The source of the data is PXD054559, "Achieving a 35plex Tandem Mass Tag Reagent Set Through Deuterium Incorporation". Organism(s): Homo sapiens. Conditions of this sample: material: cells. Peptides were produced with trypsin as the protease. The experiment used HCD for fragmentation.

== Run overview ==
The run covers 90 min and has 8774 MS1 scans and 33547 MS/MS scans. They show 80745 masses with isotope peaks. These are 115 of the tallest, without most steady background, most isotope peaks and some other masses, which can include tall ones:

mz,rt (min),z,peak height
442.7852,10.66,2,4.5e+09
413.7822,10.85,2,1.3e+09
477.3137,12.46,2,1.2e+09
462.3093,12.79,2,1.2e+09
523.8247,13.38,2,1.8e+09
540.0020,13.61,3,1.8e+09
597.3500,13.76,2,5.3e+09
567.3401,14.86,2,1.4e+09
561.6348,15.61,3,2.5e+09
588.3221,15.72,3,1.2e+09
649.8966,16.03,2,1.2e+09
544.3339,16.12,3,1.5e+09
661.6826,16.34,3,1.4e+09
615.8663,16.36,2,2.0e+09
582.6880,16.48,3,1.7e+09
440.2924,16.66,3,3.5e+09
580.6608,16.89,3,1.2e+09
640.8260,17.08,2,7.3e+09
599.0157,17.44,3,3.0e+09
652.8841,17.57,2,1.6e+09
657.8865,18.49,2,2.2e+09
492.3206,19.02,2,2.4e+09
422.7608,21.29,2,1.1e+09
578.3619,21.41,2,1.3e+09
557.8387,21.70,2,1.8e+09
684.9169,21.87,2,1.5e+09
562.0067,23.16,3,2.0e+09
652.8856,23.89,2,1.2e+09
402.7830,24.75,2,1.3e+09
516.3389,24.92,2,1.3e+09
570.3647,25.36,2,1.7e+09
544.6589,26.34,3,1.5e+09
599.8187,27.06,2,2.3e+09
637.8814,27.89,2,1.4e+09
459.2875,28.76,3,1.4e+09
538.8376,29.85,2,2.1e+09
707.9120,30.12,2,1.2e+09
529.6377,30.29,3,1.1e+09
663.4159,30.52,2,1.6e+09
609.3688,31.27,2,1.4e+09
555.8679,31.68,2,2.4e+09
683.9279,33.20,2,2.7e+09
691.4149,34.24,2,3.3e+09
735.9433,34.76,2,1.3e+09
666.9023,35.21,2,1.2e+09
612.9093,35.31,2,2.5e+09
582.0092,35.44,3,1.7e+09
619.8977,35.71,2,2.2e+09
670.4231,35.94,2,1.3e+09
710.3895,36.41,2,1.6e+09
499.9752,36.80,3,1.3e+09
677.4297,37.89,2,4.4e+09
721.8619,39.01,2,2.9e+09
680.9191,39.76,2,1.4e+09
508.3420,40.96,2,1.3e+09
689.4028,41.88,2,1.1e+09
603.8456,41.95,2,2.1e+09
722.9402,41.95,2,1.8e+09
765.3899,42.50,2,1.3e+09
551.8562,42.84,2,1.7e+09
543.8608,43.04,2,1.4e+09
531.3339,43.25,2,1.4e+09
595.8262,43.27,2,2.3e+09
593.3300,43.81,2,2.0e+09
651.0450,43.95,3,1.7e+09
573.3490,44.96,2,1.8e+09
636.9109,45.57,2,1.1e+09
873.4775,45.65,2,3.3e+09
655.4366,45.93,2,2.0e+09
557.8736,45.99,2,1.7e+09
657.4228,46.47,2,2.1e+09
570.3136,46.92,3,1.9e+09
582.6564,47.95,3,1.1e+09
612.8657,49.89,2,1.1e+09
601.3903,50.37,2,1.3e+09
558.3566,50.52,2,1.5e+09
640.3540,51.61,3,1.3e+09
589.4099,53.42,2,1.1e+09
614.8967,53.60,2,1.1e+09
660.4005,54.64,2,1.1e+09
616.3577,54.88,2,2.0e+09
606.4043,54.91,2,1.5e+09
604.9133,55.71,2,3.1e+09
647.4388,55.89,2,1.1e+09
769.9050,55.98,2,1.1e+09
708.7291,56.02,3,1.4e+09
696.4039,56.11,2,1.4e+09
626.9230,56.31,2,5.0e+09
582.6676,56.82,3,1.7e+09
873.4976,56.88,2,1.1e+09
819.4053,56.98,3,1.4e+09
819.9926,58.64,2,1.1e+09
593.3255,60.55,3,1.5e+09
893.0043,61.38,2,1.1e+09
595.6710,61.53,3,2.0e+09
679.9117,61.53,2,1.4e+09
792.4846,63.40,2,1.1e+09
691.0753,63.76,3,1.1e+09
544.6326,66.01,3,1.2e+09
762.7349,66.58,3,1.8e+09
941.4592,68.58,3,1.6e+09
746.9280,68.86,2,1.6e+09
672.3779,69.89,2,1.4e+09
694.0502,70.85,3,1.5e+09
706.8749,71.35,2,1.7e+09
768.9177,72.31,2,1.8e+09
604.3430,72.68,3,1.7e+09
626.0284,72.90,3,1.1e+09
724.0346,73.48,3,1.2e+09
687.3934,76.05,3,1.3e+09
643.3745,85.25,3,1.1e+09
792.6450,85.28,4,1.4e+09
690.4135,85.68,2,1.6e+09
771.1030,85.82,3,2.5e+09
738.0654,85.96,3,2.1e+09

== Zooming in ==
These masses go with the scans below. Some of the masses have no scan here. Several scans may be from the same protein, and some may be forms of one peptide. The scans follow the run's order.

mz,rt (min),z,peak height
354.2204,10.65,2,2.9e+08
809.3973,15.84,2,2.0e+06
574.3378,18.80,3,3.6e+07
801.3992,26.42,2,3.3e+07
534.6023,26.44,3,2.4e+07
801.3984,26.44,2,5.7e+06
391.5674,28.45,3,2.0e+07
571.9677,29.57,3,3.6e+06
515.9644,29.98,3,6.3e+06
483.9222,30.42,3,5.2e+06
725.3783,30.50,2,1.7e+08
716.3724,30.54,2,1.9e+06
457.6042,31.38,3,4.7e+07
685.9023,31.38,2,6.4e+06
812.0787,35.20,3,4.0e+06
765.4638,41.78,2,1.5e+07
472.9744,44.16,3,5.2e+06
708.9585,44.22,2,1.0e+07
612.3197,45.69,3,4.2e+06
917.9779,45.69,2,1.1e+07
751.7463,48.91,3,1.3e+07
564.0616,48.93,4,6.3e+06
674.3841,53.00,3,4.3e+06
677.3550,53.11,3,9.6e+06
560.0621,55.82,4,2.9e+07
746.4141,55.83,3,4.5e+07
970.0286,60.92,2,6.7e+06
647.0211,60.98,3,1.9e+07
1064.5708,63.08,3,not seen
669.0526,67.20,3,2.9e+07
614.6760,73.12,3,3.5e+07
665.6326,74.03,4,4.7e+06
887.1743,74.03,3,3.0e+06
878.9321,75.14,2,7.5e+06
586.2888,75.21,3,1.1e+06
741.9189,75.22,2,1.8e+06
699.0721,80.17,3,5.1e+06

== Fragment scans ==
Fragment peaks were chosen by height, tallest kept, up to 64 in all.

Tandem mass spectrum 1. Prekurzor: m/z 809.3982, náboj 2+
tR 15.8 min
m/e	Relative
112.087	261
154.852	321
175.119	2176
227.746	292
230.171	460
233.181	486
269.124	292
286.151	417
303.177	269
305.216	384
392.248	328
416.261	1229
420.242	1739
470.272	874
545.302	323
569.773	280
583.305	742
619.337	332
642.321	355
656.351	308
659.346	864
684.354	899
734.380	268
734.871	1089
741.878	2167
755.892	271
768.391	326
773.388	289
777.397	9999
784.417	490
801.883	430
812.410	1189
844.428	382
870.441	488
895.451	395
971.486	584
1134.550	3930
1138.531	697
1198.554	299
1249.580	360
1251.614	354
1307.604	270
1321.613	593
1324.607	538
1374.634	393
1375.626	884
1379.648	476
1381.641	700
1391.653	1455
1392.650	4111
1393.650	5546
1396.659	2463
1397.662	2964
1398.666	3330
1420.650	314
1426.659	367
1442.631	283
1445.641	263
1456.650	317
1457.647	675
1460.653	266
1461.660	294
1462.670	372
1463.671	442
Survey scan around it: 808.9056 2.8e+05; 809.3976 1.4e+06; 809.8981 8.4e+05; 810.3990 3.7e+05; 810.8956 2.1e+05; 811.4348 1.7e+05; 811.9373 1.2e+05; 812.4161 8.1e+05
Labelled peaks:
777.397 prec-CH4SO²⁺
1134.550 y9-CH4SO
175.119 y1
420.242 b1
416.261 y3
812.410 b4
684.354 b3
659.346 y5
583.305 b2
1138.531 b7-CH4SO
971.486 y8-CH4SO
784.417 a4
870.441 y7-CH4SO
286.151 y2-NH3
895.451 b5-CH4SO
305.216 intact tag
1426.659 b9-NH3
642.321 y5-NH3
1251.614 b8-CH4SO
392.248 a1
545.302 y4
656.351 a3
1198.554 y9
303.177 y2
112.087 immonium R-NH3
Call: [TMTpro]-DYTQM[Oxidation]NELQR (prob. 0.99)

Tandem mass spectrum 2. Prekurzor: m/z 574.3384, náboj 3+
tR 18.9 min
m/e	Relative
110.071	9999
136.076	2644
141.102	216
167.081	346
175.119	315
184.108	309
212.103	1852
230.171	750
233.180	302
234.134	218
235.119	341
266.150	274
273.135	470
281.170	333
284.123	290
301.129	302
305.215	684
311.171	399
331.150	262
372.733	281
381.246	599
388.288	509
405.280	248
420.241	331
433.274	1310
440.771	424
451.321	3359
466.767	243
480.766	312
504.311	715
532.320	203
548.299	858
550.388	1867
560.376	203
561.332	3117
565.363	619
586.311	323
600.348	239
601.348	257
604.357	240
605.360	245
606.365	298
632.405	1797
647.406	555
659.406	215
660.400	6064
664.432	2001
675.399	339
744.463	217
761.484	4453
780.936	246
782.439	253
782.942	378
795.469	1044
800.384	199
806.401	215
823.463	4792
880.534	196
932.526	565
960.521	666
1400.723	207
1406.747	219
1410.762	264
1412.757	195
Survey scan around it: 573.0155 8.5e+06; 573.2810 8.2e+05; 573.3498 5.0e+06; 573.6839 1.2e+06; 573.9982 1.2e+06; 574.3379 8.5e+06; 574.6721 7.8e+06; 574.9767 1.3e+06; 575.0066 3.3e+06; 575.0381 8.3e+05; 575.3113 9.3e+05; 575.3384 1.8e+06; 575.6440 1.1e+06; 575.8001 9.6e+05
Labelled peaks:
110.071 immonium H
660.400 b4
823.463 b5
761.484 y4
451.321 y1
561.332 b3
136.076 immonium Y
664.432 y3
550.388 y2
212.103 PN internal
632.405 a4
433.274 b1
795.469 a5
504.311 b2
305.215 intact tag
960.521 b6
381.246 y4²⁺
932.526 a6
647.406 y3-NH3
273.135 YH-CO internal
311.171 PNV internal
235.119 HP internal
586.311 b8²⁺
480.766 b6²⁺
184.108 PN-CO internal
301.129 YH internal
372.733 y4-NH3²⁺
405.280 a1
744.463 y4-NH3
Call: [TMTpro]-QAGVYHPNVK[TMTpro] (prob. 0.99)

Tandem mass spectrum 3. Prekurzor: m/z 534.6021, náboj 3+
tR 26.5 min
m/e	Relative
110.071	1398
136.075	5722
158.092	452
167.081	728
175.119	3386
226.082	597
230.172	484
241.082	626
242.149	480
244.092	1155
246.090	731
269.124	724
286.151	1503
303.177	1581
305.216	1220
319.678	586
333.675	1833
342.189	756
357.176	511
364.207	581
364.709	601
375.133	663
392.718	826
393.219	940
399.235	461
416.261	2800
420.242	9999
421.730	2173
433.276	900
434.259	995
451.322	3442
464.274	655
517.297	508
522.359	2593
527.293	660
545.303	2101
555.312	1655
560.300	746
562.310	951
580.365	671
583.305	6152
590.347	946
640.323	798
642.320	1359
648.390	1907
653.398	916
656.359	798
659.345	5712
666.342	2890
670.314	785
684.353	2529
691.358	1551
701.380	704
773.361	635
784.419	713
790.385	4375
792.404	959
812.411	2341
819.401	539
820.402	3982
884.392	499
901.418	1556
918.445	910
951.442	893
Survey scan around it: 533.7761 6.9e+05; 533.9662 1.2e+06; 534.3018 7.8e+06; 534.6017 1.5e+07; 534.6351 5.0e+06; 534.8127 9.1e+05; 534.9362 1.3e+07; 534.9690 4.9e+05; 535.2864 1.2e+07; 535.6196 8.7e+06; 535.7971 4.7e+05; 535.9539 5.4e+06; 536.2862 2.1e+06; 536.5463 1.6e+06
Compared with scan 1, this peptide measures about 16.00 Da lighter. The peaks in common include scan 1's b2, b3, b4, y1, y2, y3, y4 and y5.
Labelled peaks:
420.242 b1
583.305 b2
136.075 immonium Y
659.345 y5
790.385 y6
175.119 y1
666.342 b3-H2O
416.261 y3
684.353 b3
812.411 b4
545.303 y4
555.312 a2
303.177 y2
901.418 y7-NH3
286.151 y2-NH3
642.320 y5-NH3
305.216 intact tag
244.092 NE internal
918.445 y7
656.359 a3
246.090 MN internal
784.419 a4
375.133 MNE internal
527.293 y4-H2O
773.361 y6-NH3
226.082 NE-H2O internal
357.176 NEL internal
242.149 LQ internal
399.235 y3-NH3
158.092 y1-NH3
Call: [TMTpro]-DYTQMNELQR (prob. 0.99)

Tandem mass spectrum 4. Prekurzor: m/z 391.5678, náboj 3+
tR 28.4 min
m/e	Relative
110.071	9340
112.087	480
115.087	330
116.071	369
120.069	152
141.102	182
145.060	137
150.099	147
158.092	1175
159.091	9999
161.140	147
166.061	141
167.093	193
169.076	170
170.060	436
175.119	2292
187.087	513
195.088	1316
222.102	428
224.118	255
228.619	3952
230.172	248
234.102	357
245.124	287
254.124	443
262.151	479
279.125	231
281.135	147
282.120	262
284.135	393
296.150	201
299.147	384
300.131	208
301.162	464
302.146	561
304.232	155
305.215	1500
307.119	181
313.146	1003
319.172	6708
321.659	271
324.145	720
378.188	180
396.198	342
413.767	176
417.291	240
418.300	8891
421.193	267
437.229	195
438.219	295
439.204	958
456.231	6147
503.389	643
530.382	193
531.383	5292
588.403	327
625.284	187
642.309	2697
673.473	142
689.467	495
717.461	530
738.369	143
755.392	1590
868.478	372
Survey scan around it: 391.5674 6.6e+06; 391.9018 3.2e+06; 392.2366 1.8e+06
Labelled peaks:
159.091 immonium W
110.071 immonium H
418.300 b1
319.172 y3
456.231 y4
531.383 b2
228.619 y4²⁺
642.309 y5
175.119 y1
755.392 y6
305.215 intact tag
195.088 HG internal
158.092 y1-NH3
313.146 y5-NH3²⁺
439.204 y4-NH3
324.145 WH internal
503.389 a2
302.146 y3-NH3
717.461 b3
689.467 a3
112.087 immonium R-NH3
262.151 y2
301.162 y3-H2O
438.219 y4-H2O
245.124 y2-NH3
321.659 y5²⁺
282.120 HGS internal
296.150 WH-CO internal
437.229 LWH internal
167.093 HG-CO internal
625.284 y5-NH3
738.369 y6-NH3
145.060 GS internal
Call: [TMTpro]-LLWHGSR (prob. 0.99)

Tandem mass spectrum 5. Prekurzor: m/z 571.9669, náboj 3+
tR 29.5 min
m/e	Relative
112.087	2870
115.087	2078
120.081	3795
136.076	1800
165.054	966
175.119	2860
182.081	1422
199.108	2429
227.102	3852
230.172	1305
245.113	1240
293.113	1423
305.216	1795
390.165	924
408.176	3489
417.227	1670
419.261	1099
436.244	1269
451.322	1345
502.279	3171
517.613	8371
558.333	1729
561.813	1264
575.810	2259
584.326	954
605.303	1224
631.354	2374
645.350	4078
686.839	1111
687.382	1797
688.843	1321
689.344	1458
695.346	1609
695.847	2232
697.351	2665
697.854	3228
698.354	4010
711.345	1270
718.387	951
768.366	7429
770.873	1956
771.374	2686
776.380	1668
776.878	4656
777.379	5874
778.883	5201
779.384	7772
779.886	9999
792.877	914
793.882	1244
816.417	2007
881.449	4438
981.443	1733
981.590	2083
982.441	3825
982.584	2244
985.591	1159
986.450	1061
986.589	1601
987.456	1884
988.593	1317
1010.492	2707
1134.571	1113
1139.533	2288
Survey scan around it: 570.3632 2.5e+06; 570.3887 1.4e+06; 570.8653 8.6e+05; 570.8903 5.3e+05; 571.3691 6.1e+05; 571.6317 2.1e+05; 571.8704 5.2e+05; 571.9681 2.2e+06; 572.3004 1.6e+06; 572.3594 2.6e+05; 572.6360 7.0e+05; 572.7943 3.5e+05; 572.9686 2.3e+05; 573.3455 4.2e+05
Labelled peaks:
768.366 y6
881.449 y7
645.350 b8-NH3²⁺
120.081 immonium F
408.176 y3
502.279 b6²⁺
112.087 immonium R-NH3
1010.492 y8
1139.533 y9
575.810 b7²⁺
816.417 b4-NH3
136.076 immonium Y
305.216 intact tag
558.333 b2-NH3
417.227 b4²⁺
293.113 y2-H2O
182.081 y1
711.345 y5
419.261 b1
390.165 y3-H2O
Call: [TMTpro]-NREELGFRPEY (prob. 0.99)

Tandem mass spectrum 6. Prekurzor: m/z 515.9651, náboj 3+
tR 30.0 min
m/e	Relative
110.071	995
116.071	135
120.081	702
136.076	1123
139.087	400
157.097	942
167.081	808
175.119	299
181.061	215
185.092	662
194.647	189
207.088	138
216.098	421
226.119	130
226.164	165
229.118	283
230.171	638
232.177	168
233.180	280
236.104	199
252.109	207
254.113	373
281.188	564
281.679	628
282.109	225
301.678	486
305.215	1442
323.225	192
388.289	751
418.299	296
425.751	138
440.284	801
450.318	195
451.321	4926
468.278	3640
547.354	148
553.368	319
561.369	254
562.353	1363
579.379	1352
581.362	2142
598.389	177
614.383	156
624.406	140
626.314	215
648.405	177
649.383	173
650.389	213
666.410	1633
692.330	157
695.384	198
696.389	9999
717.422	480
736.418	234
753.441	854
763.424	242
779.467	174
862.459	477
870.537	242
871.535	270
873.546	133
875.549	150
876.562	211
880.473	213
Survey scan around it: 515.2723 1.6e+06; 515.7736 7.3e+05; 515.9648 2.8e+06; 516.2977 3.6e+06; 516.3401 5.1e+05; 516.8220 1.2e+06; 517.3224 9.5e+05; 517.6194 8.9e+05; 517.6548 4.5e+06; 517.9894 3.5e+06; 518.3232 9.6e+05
Labelled peaks:
696.389 b3
451.321 y1
468.278 b1
581.362 b2
666.410 y3
305.215 intact tag
562.353 y2-NH3
579.379 y2
136.076 immonium Y
157.097 PS-CO internal
753.441 y4
167.081 PS-H2O internal
440.284 a1
185.092 PS internal
281.679 y2-NH3²⁺
862.459 b5-H2O
216.098 SQ internal
553.368 a2
229.118 LD internal
561.369 y2-H2O
736.418 y4-NH3
880.473 b5
648.405 y3-H2O
649.383 y3-NH3
226.164 y1²⁺
425.751 y5²⁺
Call: [TMTpro]-YLDPSSQK[TMTpro] (prob. 0.99)

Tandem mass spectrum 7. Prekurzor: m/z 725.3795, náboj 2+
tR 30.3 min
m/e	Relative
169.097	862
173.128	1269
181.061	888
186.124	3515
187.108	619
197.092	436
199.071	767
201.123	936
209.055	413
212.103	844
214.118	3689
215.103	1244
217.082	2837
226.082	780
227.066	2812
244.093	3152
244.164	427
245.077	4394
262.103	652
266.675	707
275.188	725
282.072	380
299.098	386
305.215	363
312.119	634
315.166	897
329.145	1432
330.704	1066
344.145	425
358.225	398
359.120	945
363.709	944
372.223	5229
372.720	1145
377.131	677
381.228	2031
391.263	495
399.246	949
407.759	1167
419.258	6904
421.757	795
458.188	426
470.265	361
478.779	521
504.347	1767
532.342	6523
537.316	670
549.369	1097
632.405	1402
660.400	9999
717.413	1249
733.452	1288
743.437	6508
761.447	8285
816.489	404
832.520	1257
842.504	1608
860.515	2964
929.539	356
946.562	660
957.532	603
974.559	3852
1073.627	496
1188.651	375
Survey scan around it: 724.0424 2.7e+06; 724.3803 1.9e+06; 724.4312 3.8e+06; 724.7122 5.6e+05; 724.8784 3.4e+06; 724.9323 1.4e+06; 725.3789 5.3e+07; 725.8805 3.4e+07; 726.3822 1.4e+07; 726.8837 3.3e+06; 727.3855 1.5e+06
Labelled peaks:
660.400 b3
761.447 b4
419.258 b1
532.342 b2
743.437 b4-H2O
245.077 y2-NH3
974.559 b6
214.118 VN internal
186.124 VN-CO internal
244.093 y2-H2O
860.515 b5
504.347 a2
842.504 b5-H2O
329.145 NVD internal
632.405 a3
733.452 a4
173.128 TV-CO internal
832.520 a5
215.103 VD internal
359.120 y3-H2O
201.123 TV internal
315.166 TVN internal
377.131 y3
946.562 a6
262.103 y2
187.108 VD-CO internal
957.532 b6-NH3
1073.627 b7
391.263 a1
458.188 y4-H2O
344.145 VDE internal
1188.651 b8
305.215 intact tag
Call: [TMTpro]-NLQTVNVDEN (prob. 0.99)

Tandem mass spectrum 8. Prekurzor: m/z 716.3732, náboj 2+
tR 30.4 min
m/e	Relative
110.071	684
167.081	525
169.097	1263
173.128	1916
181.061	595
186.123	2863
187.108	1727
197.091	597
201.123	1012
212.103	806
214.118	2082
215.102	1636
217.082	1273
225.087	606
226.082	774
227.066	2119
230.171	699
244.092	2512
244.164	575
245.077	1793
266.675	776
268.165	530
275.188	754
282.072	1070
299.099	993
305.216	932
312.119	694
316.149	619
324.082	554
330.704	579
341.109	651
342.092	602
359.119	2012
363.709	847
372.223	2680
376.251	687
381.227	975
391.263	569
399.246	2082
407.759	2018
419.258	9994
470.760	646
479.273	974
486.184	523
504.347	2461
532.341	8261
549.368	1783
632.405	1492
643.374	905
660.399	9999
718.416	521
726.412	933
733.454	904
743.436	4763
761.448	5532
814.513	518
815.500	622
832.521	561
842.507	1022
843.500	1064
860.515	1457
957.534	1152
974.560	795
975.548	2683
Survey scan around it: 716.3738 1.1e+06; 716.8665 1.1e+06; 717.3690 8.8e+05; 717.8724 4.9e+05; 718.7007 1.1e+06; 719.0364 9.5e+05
Relative to scan 7, this peptide measures about 18.01 Da lighter. The peaks in common include scan 7's b1, b2, b3, b4, b5 and b6. Moved by the same mass: scan 7's y2 to 244.092, y3 to 359.119.
Labelled peaks:
660.399 b3
419.258 b1
532.341 b2
761.448 b4
743.436 b4-H2O
186.123 VN-CO internal
244.092 y2
504.347 a2
227.066 y2-NH3
214.118 VN internal
359.119 y3
173.128 TV-CO internal
187.108 VD-CO internal
215.102 VD internal
632.405 a3
860.515 b5
957.534 b6-NH3
842.507 b5-H2O
201.123 TV internal
305.216 intact tag
643.374 b3-NH3
733.454 a4
974.560 b6
226.082 y2-H2O
341.109 y3-H2O
342.092 y3-NH3
391.263 a1
832.521 a5
Call: [TMTpro]-NLQTVNVDE[Dehydrated]N (prob. 0.80); or [TMTpro]-NLQTVNVD[Dehydrated]EN (prob. 0.05)
These differ only in where the modification sits.

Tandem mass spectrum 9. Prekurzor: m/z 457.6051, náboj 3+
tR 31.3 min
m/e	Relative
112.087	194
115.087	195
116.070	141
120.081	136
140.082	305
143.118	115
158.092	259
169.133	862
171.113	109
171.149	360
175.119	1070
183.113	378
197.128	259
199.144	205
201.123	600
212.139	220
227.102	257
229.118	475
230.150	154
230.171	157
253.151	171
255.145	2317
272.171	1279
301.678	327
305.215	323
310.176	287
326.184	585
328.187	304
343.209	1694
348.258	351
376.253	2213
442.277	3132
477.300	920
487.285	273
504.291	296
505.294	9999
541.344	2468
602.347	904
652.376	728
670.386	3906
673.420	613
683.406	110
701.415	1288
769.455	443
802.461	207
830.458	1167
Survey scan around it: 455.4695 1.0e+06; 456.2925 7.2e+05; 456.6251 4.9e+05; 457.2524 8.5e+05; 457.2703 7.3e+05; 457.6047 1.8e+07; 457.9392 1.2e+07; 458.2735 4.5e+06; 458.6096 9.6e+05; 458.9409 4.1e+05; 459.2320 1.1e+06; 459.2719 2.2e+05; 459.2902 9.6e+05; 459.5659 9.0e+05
Labelled peaks:
505.294 b2
670.386 y6
442.277 y4
541.344 y5
255.145 y2-NH3
376.253 b1
343.209 y3
701.415 b4
272.171 y2
830.458 b5
175.119 y1
477.300 a2
602.347 b3
169.133 PV-CO internal
652.376 y6-H2O
673.420 a4
201.123 VE-CO internal
326.184 y3-NH3
229.118 VE internal
769.455 y7
171.149 VV-CO internal
348.258 a1
305.215 intact tag
328.187 VEV internal
310.176 VEV-H2O internal
487.285 b2-H2O
158.092 y1-NH3
197.128 PV internal
227.102 EP internal
802.461 a5
199.144 VV internal
112.087 immonium R-NH3
143.118 VA-CO internal
683.406 b4-H2O
171.113 VA internal
Call: [TMTpro]-AEPVEVVAPR (prob. 0.99)

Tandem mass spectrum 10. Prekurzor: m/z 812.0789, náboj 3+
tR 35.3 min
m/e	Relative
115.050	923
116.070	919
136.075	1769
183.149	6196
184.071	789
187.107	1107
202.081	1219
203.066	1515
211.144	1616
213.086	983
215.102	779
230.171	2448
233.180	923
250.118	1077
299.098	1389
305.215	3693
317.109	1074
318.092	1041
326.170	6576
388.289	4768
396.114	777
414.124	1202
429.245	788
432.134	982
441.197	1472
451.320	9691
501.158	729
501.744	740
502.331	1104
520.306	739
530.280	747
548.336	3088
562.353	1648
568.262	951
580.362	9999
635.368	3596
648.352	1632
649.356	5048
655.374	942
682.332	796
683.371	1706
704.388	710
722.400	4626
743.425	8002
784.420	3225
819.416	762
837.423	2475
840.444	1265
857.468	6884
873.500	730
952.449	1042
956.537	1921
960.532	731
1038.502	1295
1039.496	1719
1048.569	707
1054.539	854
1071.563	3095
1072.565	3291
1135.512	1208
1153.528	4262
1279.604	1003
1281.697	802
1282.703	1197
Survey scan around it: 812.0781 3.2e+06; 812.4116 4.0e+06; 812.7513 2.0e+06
Labelled peaks:
580.362 y2
451.320 y1
743.425 y3
857.468 y4
326.170 DPI internal
183.149 PI-CO internal
722.400 DSSK[TMTpro] internal
1153.528 b9
305.215 intact tag
635.368 SK[TMTpro]D internal
1072.565 y6+i
1071.563 y6
548.336 K[TMTpro]D internal
956.537 y5
136.075 immonium Y
562.353 y2-H2O
211.144 PI internal
203.066 SD internal
441.197 DPID internal
299.098 b4-H2O
1038.502 b8
840.444 y4-NH3
202.081 b3
1135.512 b9-H2O
414.124 b5-H2O
1282.703 y8+i
187.107 DV-CO internal
317.109 b4
318.092 SDD internal
213.086 DP internal
432.134 b5
568.262 b9-H2O²⁺
115.050 b2
1054.539 y6-NH3
1281.697 y8
682.332 b11²⁺
184.071 b3-H2O
215.102 DV internal
501.158 b6-H2O
Call: GGSDDSSK[TMTpro]DPIDVNYEK[TMTpro] (prob. 0.99)

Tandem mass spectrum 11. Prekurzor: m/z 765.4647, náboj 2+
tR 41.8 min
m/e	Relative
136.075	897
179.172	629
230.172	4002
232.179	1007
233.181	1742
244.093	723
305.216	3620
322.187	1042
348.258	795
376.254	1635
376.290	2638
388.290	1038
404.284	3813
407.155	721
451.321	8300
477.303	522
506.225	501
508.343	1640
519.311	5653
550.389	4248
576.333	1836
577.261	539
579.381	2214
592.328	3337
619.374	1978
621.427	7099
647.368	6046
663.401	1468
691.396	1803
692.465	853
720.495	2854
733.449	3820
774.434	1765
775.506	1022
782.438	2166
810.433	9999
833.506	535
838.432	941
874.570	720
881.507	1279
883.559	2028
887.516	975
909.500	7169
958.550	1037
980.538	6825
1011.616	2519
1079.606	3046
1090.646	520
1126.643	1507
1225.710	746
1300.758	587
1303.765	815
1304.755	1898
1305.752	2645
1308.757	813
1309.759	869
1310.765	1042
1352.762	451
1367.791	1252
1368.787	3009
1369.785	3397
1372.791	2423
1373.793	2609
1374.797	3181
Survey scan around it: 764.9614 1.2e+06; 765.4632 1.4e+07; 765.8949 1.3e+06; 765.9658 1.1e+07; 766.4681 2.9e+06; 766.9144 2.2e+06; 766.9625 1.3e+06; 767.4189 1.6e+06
Labelled peaks:
810.433 b5
451.321 y1
909.500 b6
621.427 y3
980.538 b7
647.368 b4
519.311 b2
550.389 y2
404.284 b1
305.216 intact tag
1079.606 b8
720.495 y4
376.290 a1
1011.616 y7
782.438 a5
883.559 y5
619.374 a4
576.333 b3
1126.643 y8
881.507 a6
136.075 immonium Y
244.093 DGA internal
407.155 DGAY internal
Call: [TMTpro]-VDGAYVAVK[TMTpro] (prob. 0.99)

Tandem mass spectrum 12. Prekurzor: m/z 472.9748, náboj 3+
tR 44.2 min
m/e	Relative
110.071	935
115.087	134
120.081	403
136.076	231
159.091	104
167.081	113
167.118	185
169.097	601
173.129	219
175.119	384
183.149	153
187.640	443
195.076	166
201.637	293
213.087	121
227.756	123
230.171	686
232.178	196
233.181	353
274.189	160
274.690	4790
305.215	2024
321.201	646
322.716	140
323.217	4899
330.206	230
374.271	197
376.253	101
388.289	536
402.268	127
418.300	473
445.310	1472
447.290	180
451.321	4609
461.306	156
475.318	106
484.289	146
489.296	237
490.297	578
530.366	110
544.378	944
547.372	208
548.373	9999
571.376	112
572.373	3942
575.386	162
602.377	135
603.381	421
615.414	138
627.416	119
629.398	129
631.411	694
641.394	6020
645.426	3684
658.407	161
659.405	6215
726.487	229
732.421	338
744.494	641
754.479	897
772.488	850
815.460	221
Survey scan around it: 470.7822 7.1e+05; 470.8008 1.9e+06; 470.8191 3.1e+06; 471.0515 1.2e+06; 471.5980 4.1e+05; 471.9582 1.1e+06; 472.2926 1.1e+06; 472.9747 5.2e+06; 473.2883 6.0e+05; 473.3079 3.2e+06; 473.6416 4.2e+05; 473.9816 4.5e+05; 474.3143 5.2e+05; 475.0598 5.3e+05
Labelled peaks:
548.373 y2
659.405 b4
641.394 b4-H2O
323.217 y3²⁺
274.690 y2²⁺
451.321 y1
572.373 b3
645.426 y3
305.215 intact tag
445.310 a2
544.378 a3
754.479 b5-H2O
772.488 b5
631.411 a4
744.494 a5
374.271 a1
402.268 b1
627.416 y3-H2O
530.366 y2-H2O
Call: [TMTpro]-PAVSLPPK[TMTpro] (prob. 0.99)

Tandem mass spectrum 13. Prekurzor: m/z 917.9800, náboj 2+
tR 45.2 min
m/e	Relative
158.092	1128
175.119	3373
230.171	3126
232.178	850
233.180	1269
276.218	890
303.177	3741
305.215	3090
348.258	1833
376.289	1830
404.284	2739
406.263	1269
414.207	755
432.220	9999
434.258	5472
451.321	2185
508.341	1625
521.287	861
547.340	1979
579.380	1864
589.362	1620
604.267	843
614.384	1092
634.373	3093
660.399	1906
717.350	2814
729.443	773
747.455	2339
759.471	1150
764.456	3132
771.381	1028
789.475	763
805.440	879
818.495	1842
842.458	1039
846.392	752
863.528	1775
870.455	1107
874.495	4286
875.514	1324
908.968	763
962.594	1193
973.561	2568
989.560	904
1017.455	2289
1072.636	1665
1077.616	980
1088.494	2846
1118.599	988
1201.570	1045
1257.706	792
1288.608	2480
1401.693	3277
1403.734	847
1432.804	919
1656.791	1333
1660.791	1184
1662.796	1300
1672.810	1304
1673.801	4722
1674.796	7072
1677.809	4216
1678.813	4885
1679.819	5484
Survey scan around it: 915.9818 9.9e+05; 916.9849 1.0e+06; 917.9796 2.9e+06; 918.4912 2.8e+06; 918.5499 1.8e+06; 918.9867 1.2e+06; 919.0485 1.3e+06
Labelled peaks:
432.220 y4
434.258 b1
303.177 y3
175.119 y1
1401.693 y14
634.373 b3
305.215 intact tag
1088.494 y11
717.350 y7
1288.608 y13
747.455 b4
1017.455 y10
547.340 b2
818.495 b5
875.514 b6
406.263 a1
158.092 y1-NH3
1201.570 y12
1118.599 b8
989.560 b7
1403.734 b11
604.267 y6
729.443 b4-H2O
908.968 prec-H2O²⁺
414.207 y4-H2O
846.392 y8
Call: [TMTpro]-ELSLAGNELGDEGAR (prob. 0.99)

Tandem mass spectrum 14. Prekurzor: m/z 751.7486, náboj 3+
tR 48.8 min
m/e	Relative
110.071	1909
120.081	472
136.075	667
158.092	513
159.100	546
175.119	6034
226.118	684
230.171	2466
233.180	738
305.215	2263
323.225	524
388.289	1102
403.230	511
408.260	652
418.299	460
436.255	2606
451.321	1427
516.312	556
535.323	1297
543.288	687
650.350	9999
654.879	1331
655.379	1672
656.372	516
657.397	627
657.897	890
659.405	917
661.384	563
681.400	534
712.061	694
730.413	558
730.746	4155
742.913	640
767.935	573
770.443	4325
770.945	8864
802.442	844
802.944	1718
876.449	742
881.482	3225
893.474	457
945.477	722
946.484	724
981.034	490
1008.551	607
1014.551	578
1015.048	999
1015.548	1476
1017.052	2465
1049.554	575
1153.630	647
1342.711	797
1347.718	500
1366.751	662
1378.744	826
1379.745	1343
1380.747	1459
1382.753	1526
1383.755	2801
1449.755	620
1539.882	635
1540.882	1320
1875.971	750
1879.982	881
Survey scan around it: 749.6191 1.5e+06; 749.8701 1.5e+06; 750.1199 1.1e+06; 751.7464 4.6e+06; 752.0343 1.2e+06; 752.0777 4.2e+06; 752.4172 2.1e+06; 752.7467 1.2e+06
Labelled peaks:
650.350 b3
175.119 y1
770.443 y11-CH4SO²⁺
881.482 y8-CH4SO
436.255 b1
305.215 intact tag
655.379 b6²⁺+i
654.879 b6²⁺
535.323 b2
659.405 PEK[TMTpro] internal
802.442 y11²⁺
876.449 b5
946.484 y8+i
945.477 y8
543.288 y5-CH4SO
408.260 a1
1539.882 y11-CH4SO
730.413 prec-CH4SO³⁺
656.372 y6-CH4SO
158.092 y1-NH3
403.230 y3
Call: [TMTpro]-MVDPEK[TMTpro]PQLGM[Oxidation]IDR (prob. 0.98)

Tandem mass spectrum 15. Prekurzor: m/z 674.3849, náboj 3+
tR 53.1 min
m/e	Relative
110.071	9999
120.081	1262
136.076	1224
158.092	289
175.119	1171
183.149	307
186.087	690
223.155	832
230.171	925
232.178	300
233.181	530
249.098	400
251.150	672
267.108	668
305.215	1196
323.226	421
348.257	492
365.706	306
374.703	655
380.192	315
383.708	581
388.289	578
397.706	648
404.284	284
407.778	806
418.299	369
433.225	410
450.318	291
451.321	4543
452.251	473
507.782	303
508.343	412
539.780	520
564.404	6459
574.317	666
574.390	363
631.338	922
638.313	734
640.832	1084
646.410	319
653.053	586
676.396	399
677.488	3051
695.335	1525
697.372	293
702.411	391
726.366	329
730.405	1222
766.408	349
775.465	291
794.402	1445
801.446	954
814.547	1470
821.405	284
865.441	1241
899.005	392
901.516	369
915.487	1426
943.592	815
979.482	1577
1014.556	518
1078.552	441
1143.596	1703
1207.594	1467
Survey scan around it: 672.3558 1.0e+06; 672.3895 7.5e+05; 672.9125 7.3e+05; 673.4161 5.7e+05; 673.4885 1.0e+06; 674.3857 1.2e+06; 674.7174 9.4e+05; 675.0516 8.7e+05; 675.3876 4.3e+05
Labelled peaks:
110.071 immonium H
564.404 y2
451.321 y1
677.488 y3
1143.596 b9-CH4SO
979.482 b7
695.335 b4
814.547 y4
1207.594 b9
794.402 b5
915.487 b7-CH4SO
865.441 b6
730.405 b5-CH4SO
305.215 intact tag
801.446 b6-CH4SO
631.338 b4-CH4SO
223.155 HI-CO internal
943.592 y5
407.778 y4²⁺
638.313 b3
186.087 AN internal
251.150 HI internal
267.108 EH internal
574.317 b3-CH4SO
653.053 prec-CH4SO³⁺
1014.556 b8-CH4SO
452.251 b1
1078.552 b8
249.098 EH-H2O internal
766.408 a5
380.192 EHI internal
158.092 AN-CO internal
Call: [TMTpro]-M[Oxidation]ADGVANVEHILK[TMTpro] (prob. 0.99)

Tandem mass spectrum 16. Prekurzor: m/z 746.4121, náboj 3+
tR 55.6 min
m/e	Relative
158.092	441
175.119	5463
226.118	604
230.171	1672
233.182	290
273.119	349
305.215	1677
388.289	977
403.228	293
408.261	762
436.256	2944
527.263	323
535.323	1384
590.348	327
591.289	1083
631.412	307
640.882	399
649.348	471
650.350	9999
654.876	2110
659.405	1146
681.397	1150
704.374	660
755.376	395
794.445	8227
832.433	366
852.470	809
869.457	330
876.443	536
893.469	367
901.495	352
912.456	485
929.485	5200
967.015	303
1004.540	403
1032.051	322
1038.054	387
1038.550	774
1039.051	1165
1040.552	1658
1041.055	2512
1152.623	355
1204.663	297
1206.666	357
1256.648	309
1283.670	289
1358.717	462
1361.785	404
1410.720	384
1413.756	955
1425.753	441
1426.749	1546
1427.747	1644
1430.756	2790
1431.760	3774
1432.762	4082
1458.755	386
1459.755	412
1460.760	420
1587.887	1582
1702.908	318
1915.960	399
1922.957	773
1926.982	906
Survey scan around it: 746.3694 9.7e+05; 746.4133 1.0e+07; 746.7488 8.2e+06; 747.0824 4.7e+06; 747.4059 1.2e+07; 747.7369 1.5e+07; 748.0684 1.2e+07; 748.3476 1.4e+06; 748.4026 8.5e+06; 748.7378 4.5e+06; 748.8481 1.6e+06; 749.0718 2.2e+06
Against scan 14, this peptide measures about 16.01 Da lighter. Recurring here: that scan's b1, b2, b3, b5, b6²⁺, y1 and y3. Shifted by that mass, divided by the ion's charge: scan 14's y8 to 929.485, y11²⁺ to 794.445.
Labelled peaks:
650.350 b3
794.445 y11²⁺
175.119 y1
929.485 y8
436.256 b1
654.876 b6²⁺
305.215 intact tag
1587.887 y11
535.323 b2
681.397 y9²⁺
659.405 PEK[TMTpro] internal
591.289 y5
408.261 a1
704.374 y6
226.118 PQ internal
876.443 b5
912.456 y8-NH3
158.092 y1-NH3
1361.785 y9
832.433 y7
901.495 y13²⁺
273.119 y2-NH3
527.263 PQLGM internal
1032.051 b13²⁺
1702.908 y12
403.228 y3
Call: [TMTpro]-MVDPEK[TMTpro]PQLGMIDR (prob. 0.99)

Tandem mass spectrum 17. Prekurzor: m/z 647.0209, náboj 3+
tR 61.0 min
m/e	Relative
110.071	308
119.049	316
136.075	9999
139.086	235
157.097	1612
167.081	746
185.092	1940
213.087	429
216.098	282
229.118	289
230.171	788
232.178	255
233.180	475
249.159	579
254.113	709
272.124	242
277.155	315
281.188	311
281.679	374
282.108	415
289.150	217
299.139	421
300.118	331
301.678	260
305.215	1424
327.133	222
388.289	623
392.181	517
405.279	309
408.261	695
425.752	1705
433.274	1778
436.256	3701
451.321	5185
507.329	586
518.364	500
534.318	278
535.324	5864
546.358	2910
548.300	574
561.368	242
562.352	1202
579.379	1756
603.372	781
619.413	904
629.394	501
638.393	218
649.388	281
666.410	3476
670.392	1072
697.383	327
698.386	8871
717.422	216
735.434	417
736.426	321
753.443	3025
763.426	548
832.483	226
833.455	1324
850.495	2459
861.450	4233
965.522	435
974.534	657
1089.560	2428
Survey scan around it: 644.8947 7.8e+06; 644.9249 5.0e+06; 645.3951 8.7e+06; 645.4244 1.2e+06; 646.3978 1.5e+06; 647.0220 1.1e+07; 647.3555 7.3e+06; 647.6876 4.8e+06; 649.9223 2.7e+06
Compared with scan 6, the neutral mass is about 393.17 Da heavier. Shared peaks include that scan's y1, y2, y3, y4 and y5²⁺. Moved by the same mass: that scan's b1 to 861.450 (b4 here), b2 to 974.534 (b5 here), b3 to 1089.560 (b6 here).
Labelled peaks:
136.075 immonium Y
698.386 b3
535.324 b2
451.321 y1
861.450 b4
436.256 b1
666.410 y3
753.443 y4
850.495 y5
1089.560 b6
185.092 PS internal
579.379 y2
425.752 y5²⁺
157.097 PS-CO internal
305.215 intact tag
833.455 a4
562.352 y2-NH3
670.392 a3
167.081 PS-H2O internal
254.113 PSS-H2O internal
408.261 a1
974.534 b5
507.329 a2
249.159 YL-CO internal
392.181 YLD internal
965.522 y6
213.087 DP internal
299.139 YY-CO internal
735.434 y4-H2O
282.108 DPS-H2O internal
281.679 y2-NH3²⁺
300.118 DPS internal
277.155 YL internal
229.118 LD internal
216.098 SQ internal
649.388 y3-NH3
561.368 y2-H2O
272.124 PSS internal
832.483 y5-H2O
327.133 YY internal
Call: [TMTpro]-MVYYLDPSSQK[TMTpro] (prob. 0.99)

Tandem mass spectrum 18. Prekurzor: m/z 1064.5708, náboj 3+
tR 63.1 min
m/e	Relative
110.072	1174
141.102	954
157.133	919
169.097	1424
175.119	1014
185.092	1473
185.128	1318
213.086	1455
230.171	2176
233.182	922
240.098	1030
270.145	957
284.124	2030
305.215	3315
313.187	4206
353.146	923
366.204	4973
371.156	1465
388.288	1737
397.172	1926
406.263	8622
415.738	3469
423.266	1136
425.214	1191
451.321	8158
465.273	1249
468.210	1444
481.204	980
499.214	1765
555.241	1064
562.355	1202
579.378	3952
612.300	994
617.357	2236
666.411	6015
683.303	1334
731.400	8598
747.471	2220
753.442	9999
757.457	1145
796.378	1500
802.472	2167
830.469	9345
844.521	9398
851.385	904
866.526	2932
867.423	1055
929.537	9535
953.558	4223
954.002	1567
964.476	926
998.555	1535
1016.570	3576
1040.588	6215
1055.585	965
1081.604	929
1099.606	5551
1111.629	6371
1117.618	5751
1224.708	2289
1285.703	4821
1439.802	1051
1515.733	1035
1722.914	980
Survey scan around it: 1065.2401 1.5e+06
Labelled peaks:
753.442 y4
929.537 b6
830.469 b5
406.263 b1
731.400 b4
451.321 y1
1111.629 y8
1040.588 y7
666.411 y3
1117.618 b8
1099.606 b8-H2O
1285.703 b10
953.558 y6
313.187 NVV internal
579.378 y2
1016.570 b7
305.215 intact tag
866.526 y5
1224.708 y9
617.357 b3
802.472 a5
284.124 PDA internal
397.172 PSPD internal
499.214 PDASQ internal
954.002 y16²⁺
998.555 b7-H2O
185.092 PS internal
371.156 SPDA internal
213.086 PD internal
468.210 PSPDA internal
169.097 PA internal
185.128 LA internal
562.355 y2-NH3
425.214 PNNV internal
555.241 PSPDAS internal
1439.802 y11
612.300 PDASQL internal
1722.914 y14
270.145 TPA internal
141.102 PA-CO internal
157.133 LA-CO internal
Call: [TMTpro]-TPNNVVSTPAPSPDASQLASSLSSQK[TMTpro] (prob. 0.99)

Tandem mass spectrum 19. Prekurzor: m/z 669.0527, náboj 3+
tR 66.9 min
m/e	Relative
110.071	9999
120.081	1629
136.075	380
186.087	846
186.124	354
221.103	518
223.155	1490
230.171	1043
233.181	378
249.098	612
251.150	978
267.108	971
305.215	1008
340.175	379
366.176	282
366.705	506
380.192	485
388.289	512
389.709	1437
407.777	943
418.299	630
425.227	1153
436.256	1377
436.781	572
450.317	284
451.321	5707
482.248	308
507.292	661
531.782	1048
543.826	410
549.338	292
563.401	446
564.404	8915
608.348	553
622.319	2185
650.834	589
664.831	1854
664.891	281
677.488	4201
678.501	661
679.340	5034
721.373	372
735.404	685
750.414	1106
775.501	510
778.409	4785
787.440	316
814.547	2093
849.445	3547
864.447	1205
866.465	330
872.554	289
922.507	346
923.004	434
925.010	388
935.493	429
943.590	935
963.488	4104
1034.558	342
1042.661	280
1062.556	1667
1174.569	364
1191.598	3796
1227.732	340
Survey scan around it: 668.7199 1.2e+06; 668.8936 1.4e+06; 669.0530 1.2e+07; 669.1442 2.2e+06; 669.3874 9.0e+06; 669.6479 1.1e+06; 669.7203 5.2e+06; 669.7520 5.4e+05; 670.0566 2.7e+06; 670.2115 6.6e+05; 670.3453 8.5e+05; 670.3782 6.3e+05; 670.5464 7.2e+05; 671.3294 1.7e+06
Relative to scan 15, this peptide measures about 16.00 Da lighter. Shared peaks include that scan's y1, y2, y3, y4, y4²⁺ and y5. Moved by the same mass: scan 15's b1 to 436.256, b3 to 622.319, b4 to 679.340, b5 to 778.409, b6 to 849.445.
Labelled peaks:
110.071 immonium H
564.404 y2
451.321 y1
679.340 b4
778.409 b5
677.488 y3
963.488 b7
1191.598 b9
849.445 b6
622.319 b3
814.547 y4
664.831 b10²⁺
1062.556 b8
223.155 HI-CO internal
436.256 b1
750.414 a5
305.215 intact tag
251.150 HI internal
267.108 EH internal
407.777 y4²⁺
943.590 y5
186.087 AN internal
507.292 b2
249.098 EH-H2O internal
380.192 EHI internal
935.493 a7
721.373 b11²⁺
1174.569 b9-NH3
1034.558 a8
1227.732 y8
366.176 VEH internal
1042.661 y6
Call: [TMTpro]-MADGVANVEHILK[TMTpro] (prob. 0.99)

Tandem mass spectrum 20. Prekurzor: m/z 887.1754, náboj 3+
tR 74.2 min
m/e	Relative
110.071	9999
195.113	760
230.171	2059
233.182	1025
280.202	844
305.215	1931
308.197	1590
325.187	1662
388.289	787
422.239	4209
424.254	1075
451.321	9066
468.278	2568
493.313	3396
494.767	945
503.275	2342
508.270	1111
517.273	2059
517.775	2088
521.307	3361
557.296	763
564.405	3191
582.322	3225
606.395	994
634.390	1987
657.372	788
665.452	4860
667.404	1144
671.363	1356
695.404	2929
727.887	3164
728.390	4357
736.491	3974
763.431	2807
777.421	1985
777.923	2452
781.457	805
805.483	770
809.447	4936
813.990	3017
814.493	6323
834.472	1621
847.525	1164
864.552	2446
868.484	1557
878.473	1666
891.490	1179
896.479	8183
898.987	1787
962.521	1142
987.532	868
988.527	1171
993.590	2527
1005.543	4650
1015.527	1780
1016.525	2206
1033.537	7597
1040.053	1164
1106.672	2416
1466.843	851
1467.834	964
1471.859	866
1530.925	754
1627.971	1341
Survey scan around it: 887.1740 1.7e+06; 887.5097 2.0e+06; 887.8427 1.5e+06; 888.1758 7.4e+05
Labelled peaks:
110.071 immonium H
451.321 y1
896.479 b5
1033.537 b6
809.447 b4
665.452 y3
1005.543 a6
728.390 b10²⁺+i
422.239 PPLN internal
736.491 y4
521.307 PPLNV internal
582.322 b2
564.405 y2
727.887 b10²⁺
813.990 y12²⁺
695.404 b3
468.278 b1
993.590 y6
777.923 b11²⁺+i
864.552 y5
1106.672 y7
1016.525 b6-H2O+i
517.775 b6²⁺+i
517.273 b6²⁺
634.390 PPLNVL internal
777.421 b11²⁺
305.215 intact tag
1015.527 b6-H2O
878.473 b5-H2O
325.187 PLN internal
308.197 PPL internal
868.484 a5
847.525 y5-NH3
1040.053 b16-NH3²⁺
667.404 a3
962.521 b14²⁺
508.270 b6-H2O²⁺
424.254 PLNV internal
781.457 a4
805.483 y12-NH3²⁺
195.113 PP internal
Call: [TMTpro]-YNLNSHPPLNVLEQATIK[TMTpro] (prob. 0.99)

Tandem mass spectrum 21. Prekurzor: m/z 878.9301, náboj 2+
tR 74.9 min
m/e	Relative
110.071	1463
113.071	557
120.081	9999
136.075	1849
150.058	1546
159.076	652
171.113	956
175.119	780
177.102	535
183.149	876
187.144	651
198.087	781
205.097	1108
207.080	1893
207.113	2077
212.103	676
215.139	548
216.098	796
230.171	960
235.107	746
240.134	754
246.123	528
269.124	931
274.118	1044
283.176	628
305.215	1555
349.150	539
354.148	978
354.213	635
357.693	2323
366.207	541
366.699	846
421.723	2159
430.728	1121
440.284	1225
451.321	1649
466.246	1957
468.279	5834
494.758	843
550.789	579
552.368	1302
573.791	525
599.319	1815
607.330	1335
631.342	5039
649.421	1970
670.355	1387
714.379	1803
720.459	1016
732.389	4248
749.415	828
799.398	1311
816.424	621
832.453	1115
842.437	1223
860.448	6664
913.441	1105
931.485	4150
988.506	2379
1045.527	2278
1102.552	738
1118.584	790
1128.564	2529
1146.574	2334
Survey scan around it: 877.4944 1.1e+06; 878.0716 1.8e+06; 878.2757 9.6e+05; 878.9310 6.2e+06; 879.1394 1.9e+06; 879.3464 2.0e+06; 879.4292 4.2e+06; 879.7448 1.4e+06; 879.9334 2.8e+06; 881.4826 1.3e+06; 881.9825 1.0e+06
Labelled peaks:
120.081 immonium F
860.448 b4
468.279 b1
631.342 b2
732.389 b3
931.485 b5
1128.564 b8-H2O
988.506 b6
1146.574 b8
1045.527 b7
207.113 SF-CO internal
207.080 y2
136.075 immonium Y
714.379 b3-H2O
305.215 intact tag
150.058 y1
440.284 a1
842.437 b4-H2O
832.453 a4
205.097 FG internal
354.148 y3
171.113 LG internal
216.098 GGT internal
1118.584 a8
198.087 GGT-H2O internal
235.107 SF internal
159.076 GT internal
187.144 TL-CO internal
215.139 TL internal
349.150 GSFG internal
177.102 FG-CO internal
Call: [TMTpro]-YYTQAGGTLGSFGM (prob. 0.99)

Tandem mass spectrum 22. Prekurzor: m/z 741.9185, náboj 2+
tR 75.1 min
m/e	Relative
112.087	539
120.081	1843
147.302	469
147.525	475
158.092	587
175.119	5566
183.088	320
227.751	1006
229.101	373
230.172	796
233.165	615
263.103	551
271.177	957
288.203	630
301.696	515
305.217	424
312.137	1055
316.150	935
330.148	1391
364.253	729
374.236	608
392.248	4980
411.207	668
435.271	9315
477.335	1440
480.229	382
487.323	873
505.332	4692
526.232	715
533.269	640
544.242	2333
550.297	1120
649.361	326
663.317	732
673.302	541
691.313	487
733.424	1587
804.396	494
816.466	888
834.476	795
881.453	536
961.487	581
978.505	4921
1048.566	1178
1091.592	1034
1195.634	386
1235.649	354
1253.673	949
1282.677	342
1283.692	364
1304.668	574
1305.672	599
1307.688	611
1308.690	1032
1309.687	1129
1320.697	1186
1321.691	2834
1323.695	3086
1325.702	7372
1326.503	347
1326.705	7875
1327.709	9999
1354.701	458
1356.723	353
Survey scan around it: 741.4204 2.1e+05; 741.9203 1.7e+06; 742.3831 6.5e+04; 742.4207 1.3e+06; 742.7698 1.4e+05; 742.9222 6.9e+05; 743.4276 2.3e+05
Labelled peaks:
435.271 y3
175.119 y1
392.248 b1
978.505 y8
505.332 b2
544.242 PMTVD internal
120.081 immonium F
733.424 b4
477.335 a2
330.148 PMT internal
1048.566 b7
550.297 y4
312.137 PMT-H2O internal
1091.592 y9
271.177 y2-NH3
316.150 TVD internal
816.466 b5-H2O
487.323 b2-H2O
834.476 b5
364.253 a1
533.269 y4-NH3
288.203 y2
158.092 y1-NH3
961.487 y8-NH3
263.103 DF internal
112.087 immonium R-NH3
881.453 y7
691.313 PMTVDF internal
305.217 intact tag
1195.634 b8
229.101 PM internal
649.361 y5
Call: [TMTpro]-SIPMTVDFIR (prob. 0.99)

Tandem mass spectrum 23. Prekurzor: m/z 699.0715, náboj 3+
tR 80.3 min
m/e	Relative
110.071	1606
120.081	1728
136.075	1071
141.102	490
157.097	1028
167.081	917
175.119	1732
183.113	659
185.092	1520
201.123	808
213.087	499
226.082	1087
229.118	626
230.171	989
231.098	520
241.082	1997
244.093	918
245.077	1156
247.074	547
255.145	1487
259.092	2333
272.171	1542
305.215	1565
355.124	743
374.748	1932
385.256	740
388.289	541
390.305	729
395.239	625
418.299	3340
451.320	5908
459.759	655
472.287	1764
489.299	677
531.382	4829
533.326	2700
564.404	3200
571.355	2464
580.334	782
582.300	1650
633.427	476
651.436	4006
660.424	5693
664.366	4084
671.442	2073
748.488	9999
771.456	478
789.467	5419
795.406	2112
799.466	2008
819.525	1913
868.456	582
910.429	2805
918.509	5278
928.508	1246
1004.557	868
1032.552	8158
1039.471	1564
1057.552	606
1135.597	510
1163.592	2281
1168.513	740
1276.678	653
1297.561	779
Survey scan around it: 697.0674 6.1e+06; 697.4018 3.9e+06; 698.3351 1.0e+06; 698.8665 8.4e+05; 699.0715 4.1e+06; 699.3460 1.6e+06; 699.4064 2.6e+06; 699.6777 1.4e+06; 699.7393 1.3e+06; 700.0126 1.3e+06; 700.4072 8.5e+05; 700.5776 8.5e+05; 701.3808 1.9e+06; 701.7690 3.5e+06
Labelled peaks:
748.488 y4
1032.552 b6
451.320 y1
660.424 b3
789.467 b4
918.509 b5
531.382 b2
651.436 y3
418.299 b1
564.404 y2
259.092 EE internal
1163.592 b7
241.082 EE-H2O internal
374.748 y4²⁺
819.525 y5
305.215 intact tag
185.092 PS internal
226.082 EN-H2O internal
157.097 PS-CO internal
244.093 EN internal
167.081 PS-H2O internal
1004.557 a6
201.123 SL internal
390.305 a1
183.113 SL-H2O internal
1276.678 b8
231.098 EE-CO internal
1135.597 a7
771.456 b4-H2O
633.427 y3-H2O
Call: [TMTpro]-LIEEENMLAPSLK[TMTpro] (prob. 0.99)

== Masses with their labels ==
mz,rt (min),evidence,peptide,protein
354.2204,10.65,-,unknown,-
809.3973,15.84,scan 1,[TMTpro]-DYTQM[Oxidation]NELQR,GPX1
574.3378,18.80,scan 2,[TMTpro]-QAGVYHPNVK[TMTpro],NT5C3A
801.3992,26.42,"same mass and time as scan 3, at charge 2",[TMTpro]-DYTQMNELQR,GPX1
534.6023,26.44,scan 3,[TMTpro]-DYTQMNELQR,GPX1
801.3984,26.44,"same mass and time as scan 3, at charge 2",[TMTpro]-DYTQMNELQR,GPX1
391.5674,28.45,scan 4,[TMTpro]-LLWHGSR,PARP1 (or a close relative)
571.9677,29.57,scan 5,[TMTpro]-NREELGFRPEY,PARP1
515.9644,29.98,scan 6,[TMTpro]-YLDPSSQK[TMTpro],NAA15
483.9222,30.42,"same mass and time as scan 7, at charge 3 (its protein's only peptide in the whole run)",[TMTpro]-NLQTVNVDEN,RPL31 (rests on one peptide)
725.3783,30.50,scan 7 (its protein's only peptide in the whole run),[TMTpro]-NLQTVNVDEN,RPL31 (rests on one peptide)
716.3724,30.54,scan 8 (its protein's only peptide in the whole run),[TMTpro]-NLQTVNVDE[Dehydrated]N (site uncertain),RPL31 (rests on one peptide)
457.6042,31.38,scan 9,[TMTpro]-AEPVEVVAPR,PARP1
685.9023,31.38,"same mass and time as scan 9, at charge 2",[TMTpro]-AEPVEVVAPR,PARP1
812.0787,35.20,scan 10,GGSDDSSK[TMTpro]DPIDVNYEK[TMTpro],PARP1
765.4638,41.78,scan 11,[TMTpro]-VDGAYVAVK[TMTpro],UBR5
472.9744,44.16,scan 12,[TMTpro]-PAVSLPPK[TMTpro],NAA15
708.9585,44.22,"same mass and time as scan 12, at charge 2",[TMTpro]-PAVSLPPK[TMTpro],NAA15
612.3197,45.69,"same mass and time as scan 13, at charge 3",[TMTpro]-ELSLAGNELGDEGAR,RNH1
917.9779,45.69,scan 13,[TMTpro]-ELSLAGNELGDEGAR,RNH1
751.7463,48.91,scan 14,[TMTpro]-MVDPEK[TMTpro]PQLGM[Oxidation]IDR,PARP1
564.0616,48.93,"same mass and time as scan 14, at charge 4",[TMTpro]-MVDPEK[TMTpro]PQLGM[Oxidation]IDR,PARP1
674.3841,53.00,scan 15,[TMTpro]-M[Oxidation]ADGVANVEHILK[TMTpro],NT5C3A
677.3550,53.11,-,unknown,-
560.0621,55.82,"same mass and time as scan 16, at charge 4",[TMTpro]-MVDPEK[TMTpro]PQLGMIDR,PARP1
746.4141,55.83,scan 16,[TMTpro]-MVDPEK[TMTpro]PQLGMIDR,PARP1
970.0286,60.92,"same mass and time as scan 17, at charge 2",[TMTpro]-MVYYLDPSSQK[TMTpro],NAA15
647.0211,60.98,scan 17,[TMTpro]-MVYYLDPSSQK[TMTpro],NAA15
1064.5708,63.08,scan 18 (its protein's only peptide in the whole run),[TMTpro]-TPNNVVSTPAPSPDASQLASSLSSQK[TMTpro],LMO7 (rests on one peptide)
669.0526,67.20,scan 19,[TMTpro]-MADGVANVEHILK[TMTpro],NT5C3A
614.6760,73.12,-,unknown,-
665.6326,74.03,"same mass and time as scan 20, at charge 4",[TMTpro]-YNLNSHPPLNVLEQATIK[TMTpro],UBR5
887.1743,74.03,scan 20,[TMTpro]-YNLNSHPPLNVLEQATIK[TMTpro],UBR5
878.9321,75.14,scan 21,[TMTpro]-YYTQAGGTLGSFGM,TUBGCP4
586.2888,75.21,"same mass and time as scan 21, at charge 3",[TMTpro]-YYTQAGGTLGSFGM,TUBGCP4
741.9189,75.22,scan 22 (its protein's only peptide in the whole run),[TMTpro]-SIPMTVDFIR,HPRT1 (rests on one peptide)
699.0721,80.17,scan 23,[TMTpro]-LIEEENMLAPSLK[TMTpro],TUBGCP4

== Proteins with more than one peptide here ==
- Scans 2, 15 and 19: 2 peptides of Cytosolic 5'-nucleotidase 3A (NT5C3A, Q9H0P0). These scans cover residues 216-225 and 284-296 of its 336 residues.
- Scans 4, 5, 9, 10, 14 and 16: 5 peptides of Poly [ADP-ribose] polymerase 1 (PARP1, P09874). These scans cover residues 143-156, 166-176, 487-496, 780-796 and 859-865 of its 1014 residues. 1 of the peptides could also come from a close relative.
- Scans 6, 12 and 17: 3 peptides of N-alpha-acetyltransferase 15, NatA auxiliary subunit (NAA15, Q9BXJ9). These scans cover residues 2-9 and 771-781 of its 866 residues.
- Scans 11 and 20: 2 peptides of E3 ubiquitin-protein ligase UBR5 (UBR5, O95071). These scans cover residues 32-49 and 673-681 of its 2799 residues.
- Scans 21 and 23: 2 peptides of Gamma-tubulin complex component 4 (TUBGCP4, Q9UGJ1). These scans cover residues 243-255 and 654-667 of its 667 residues.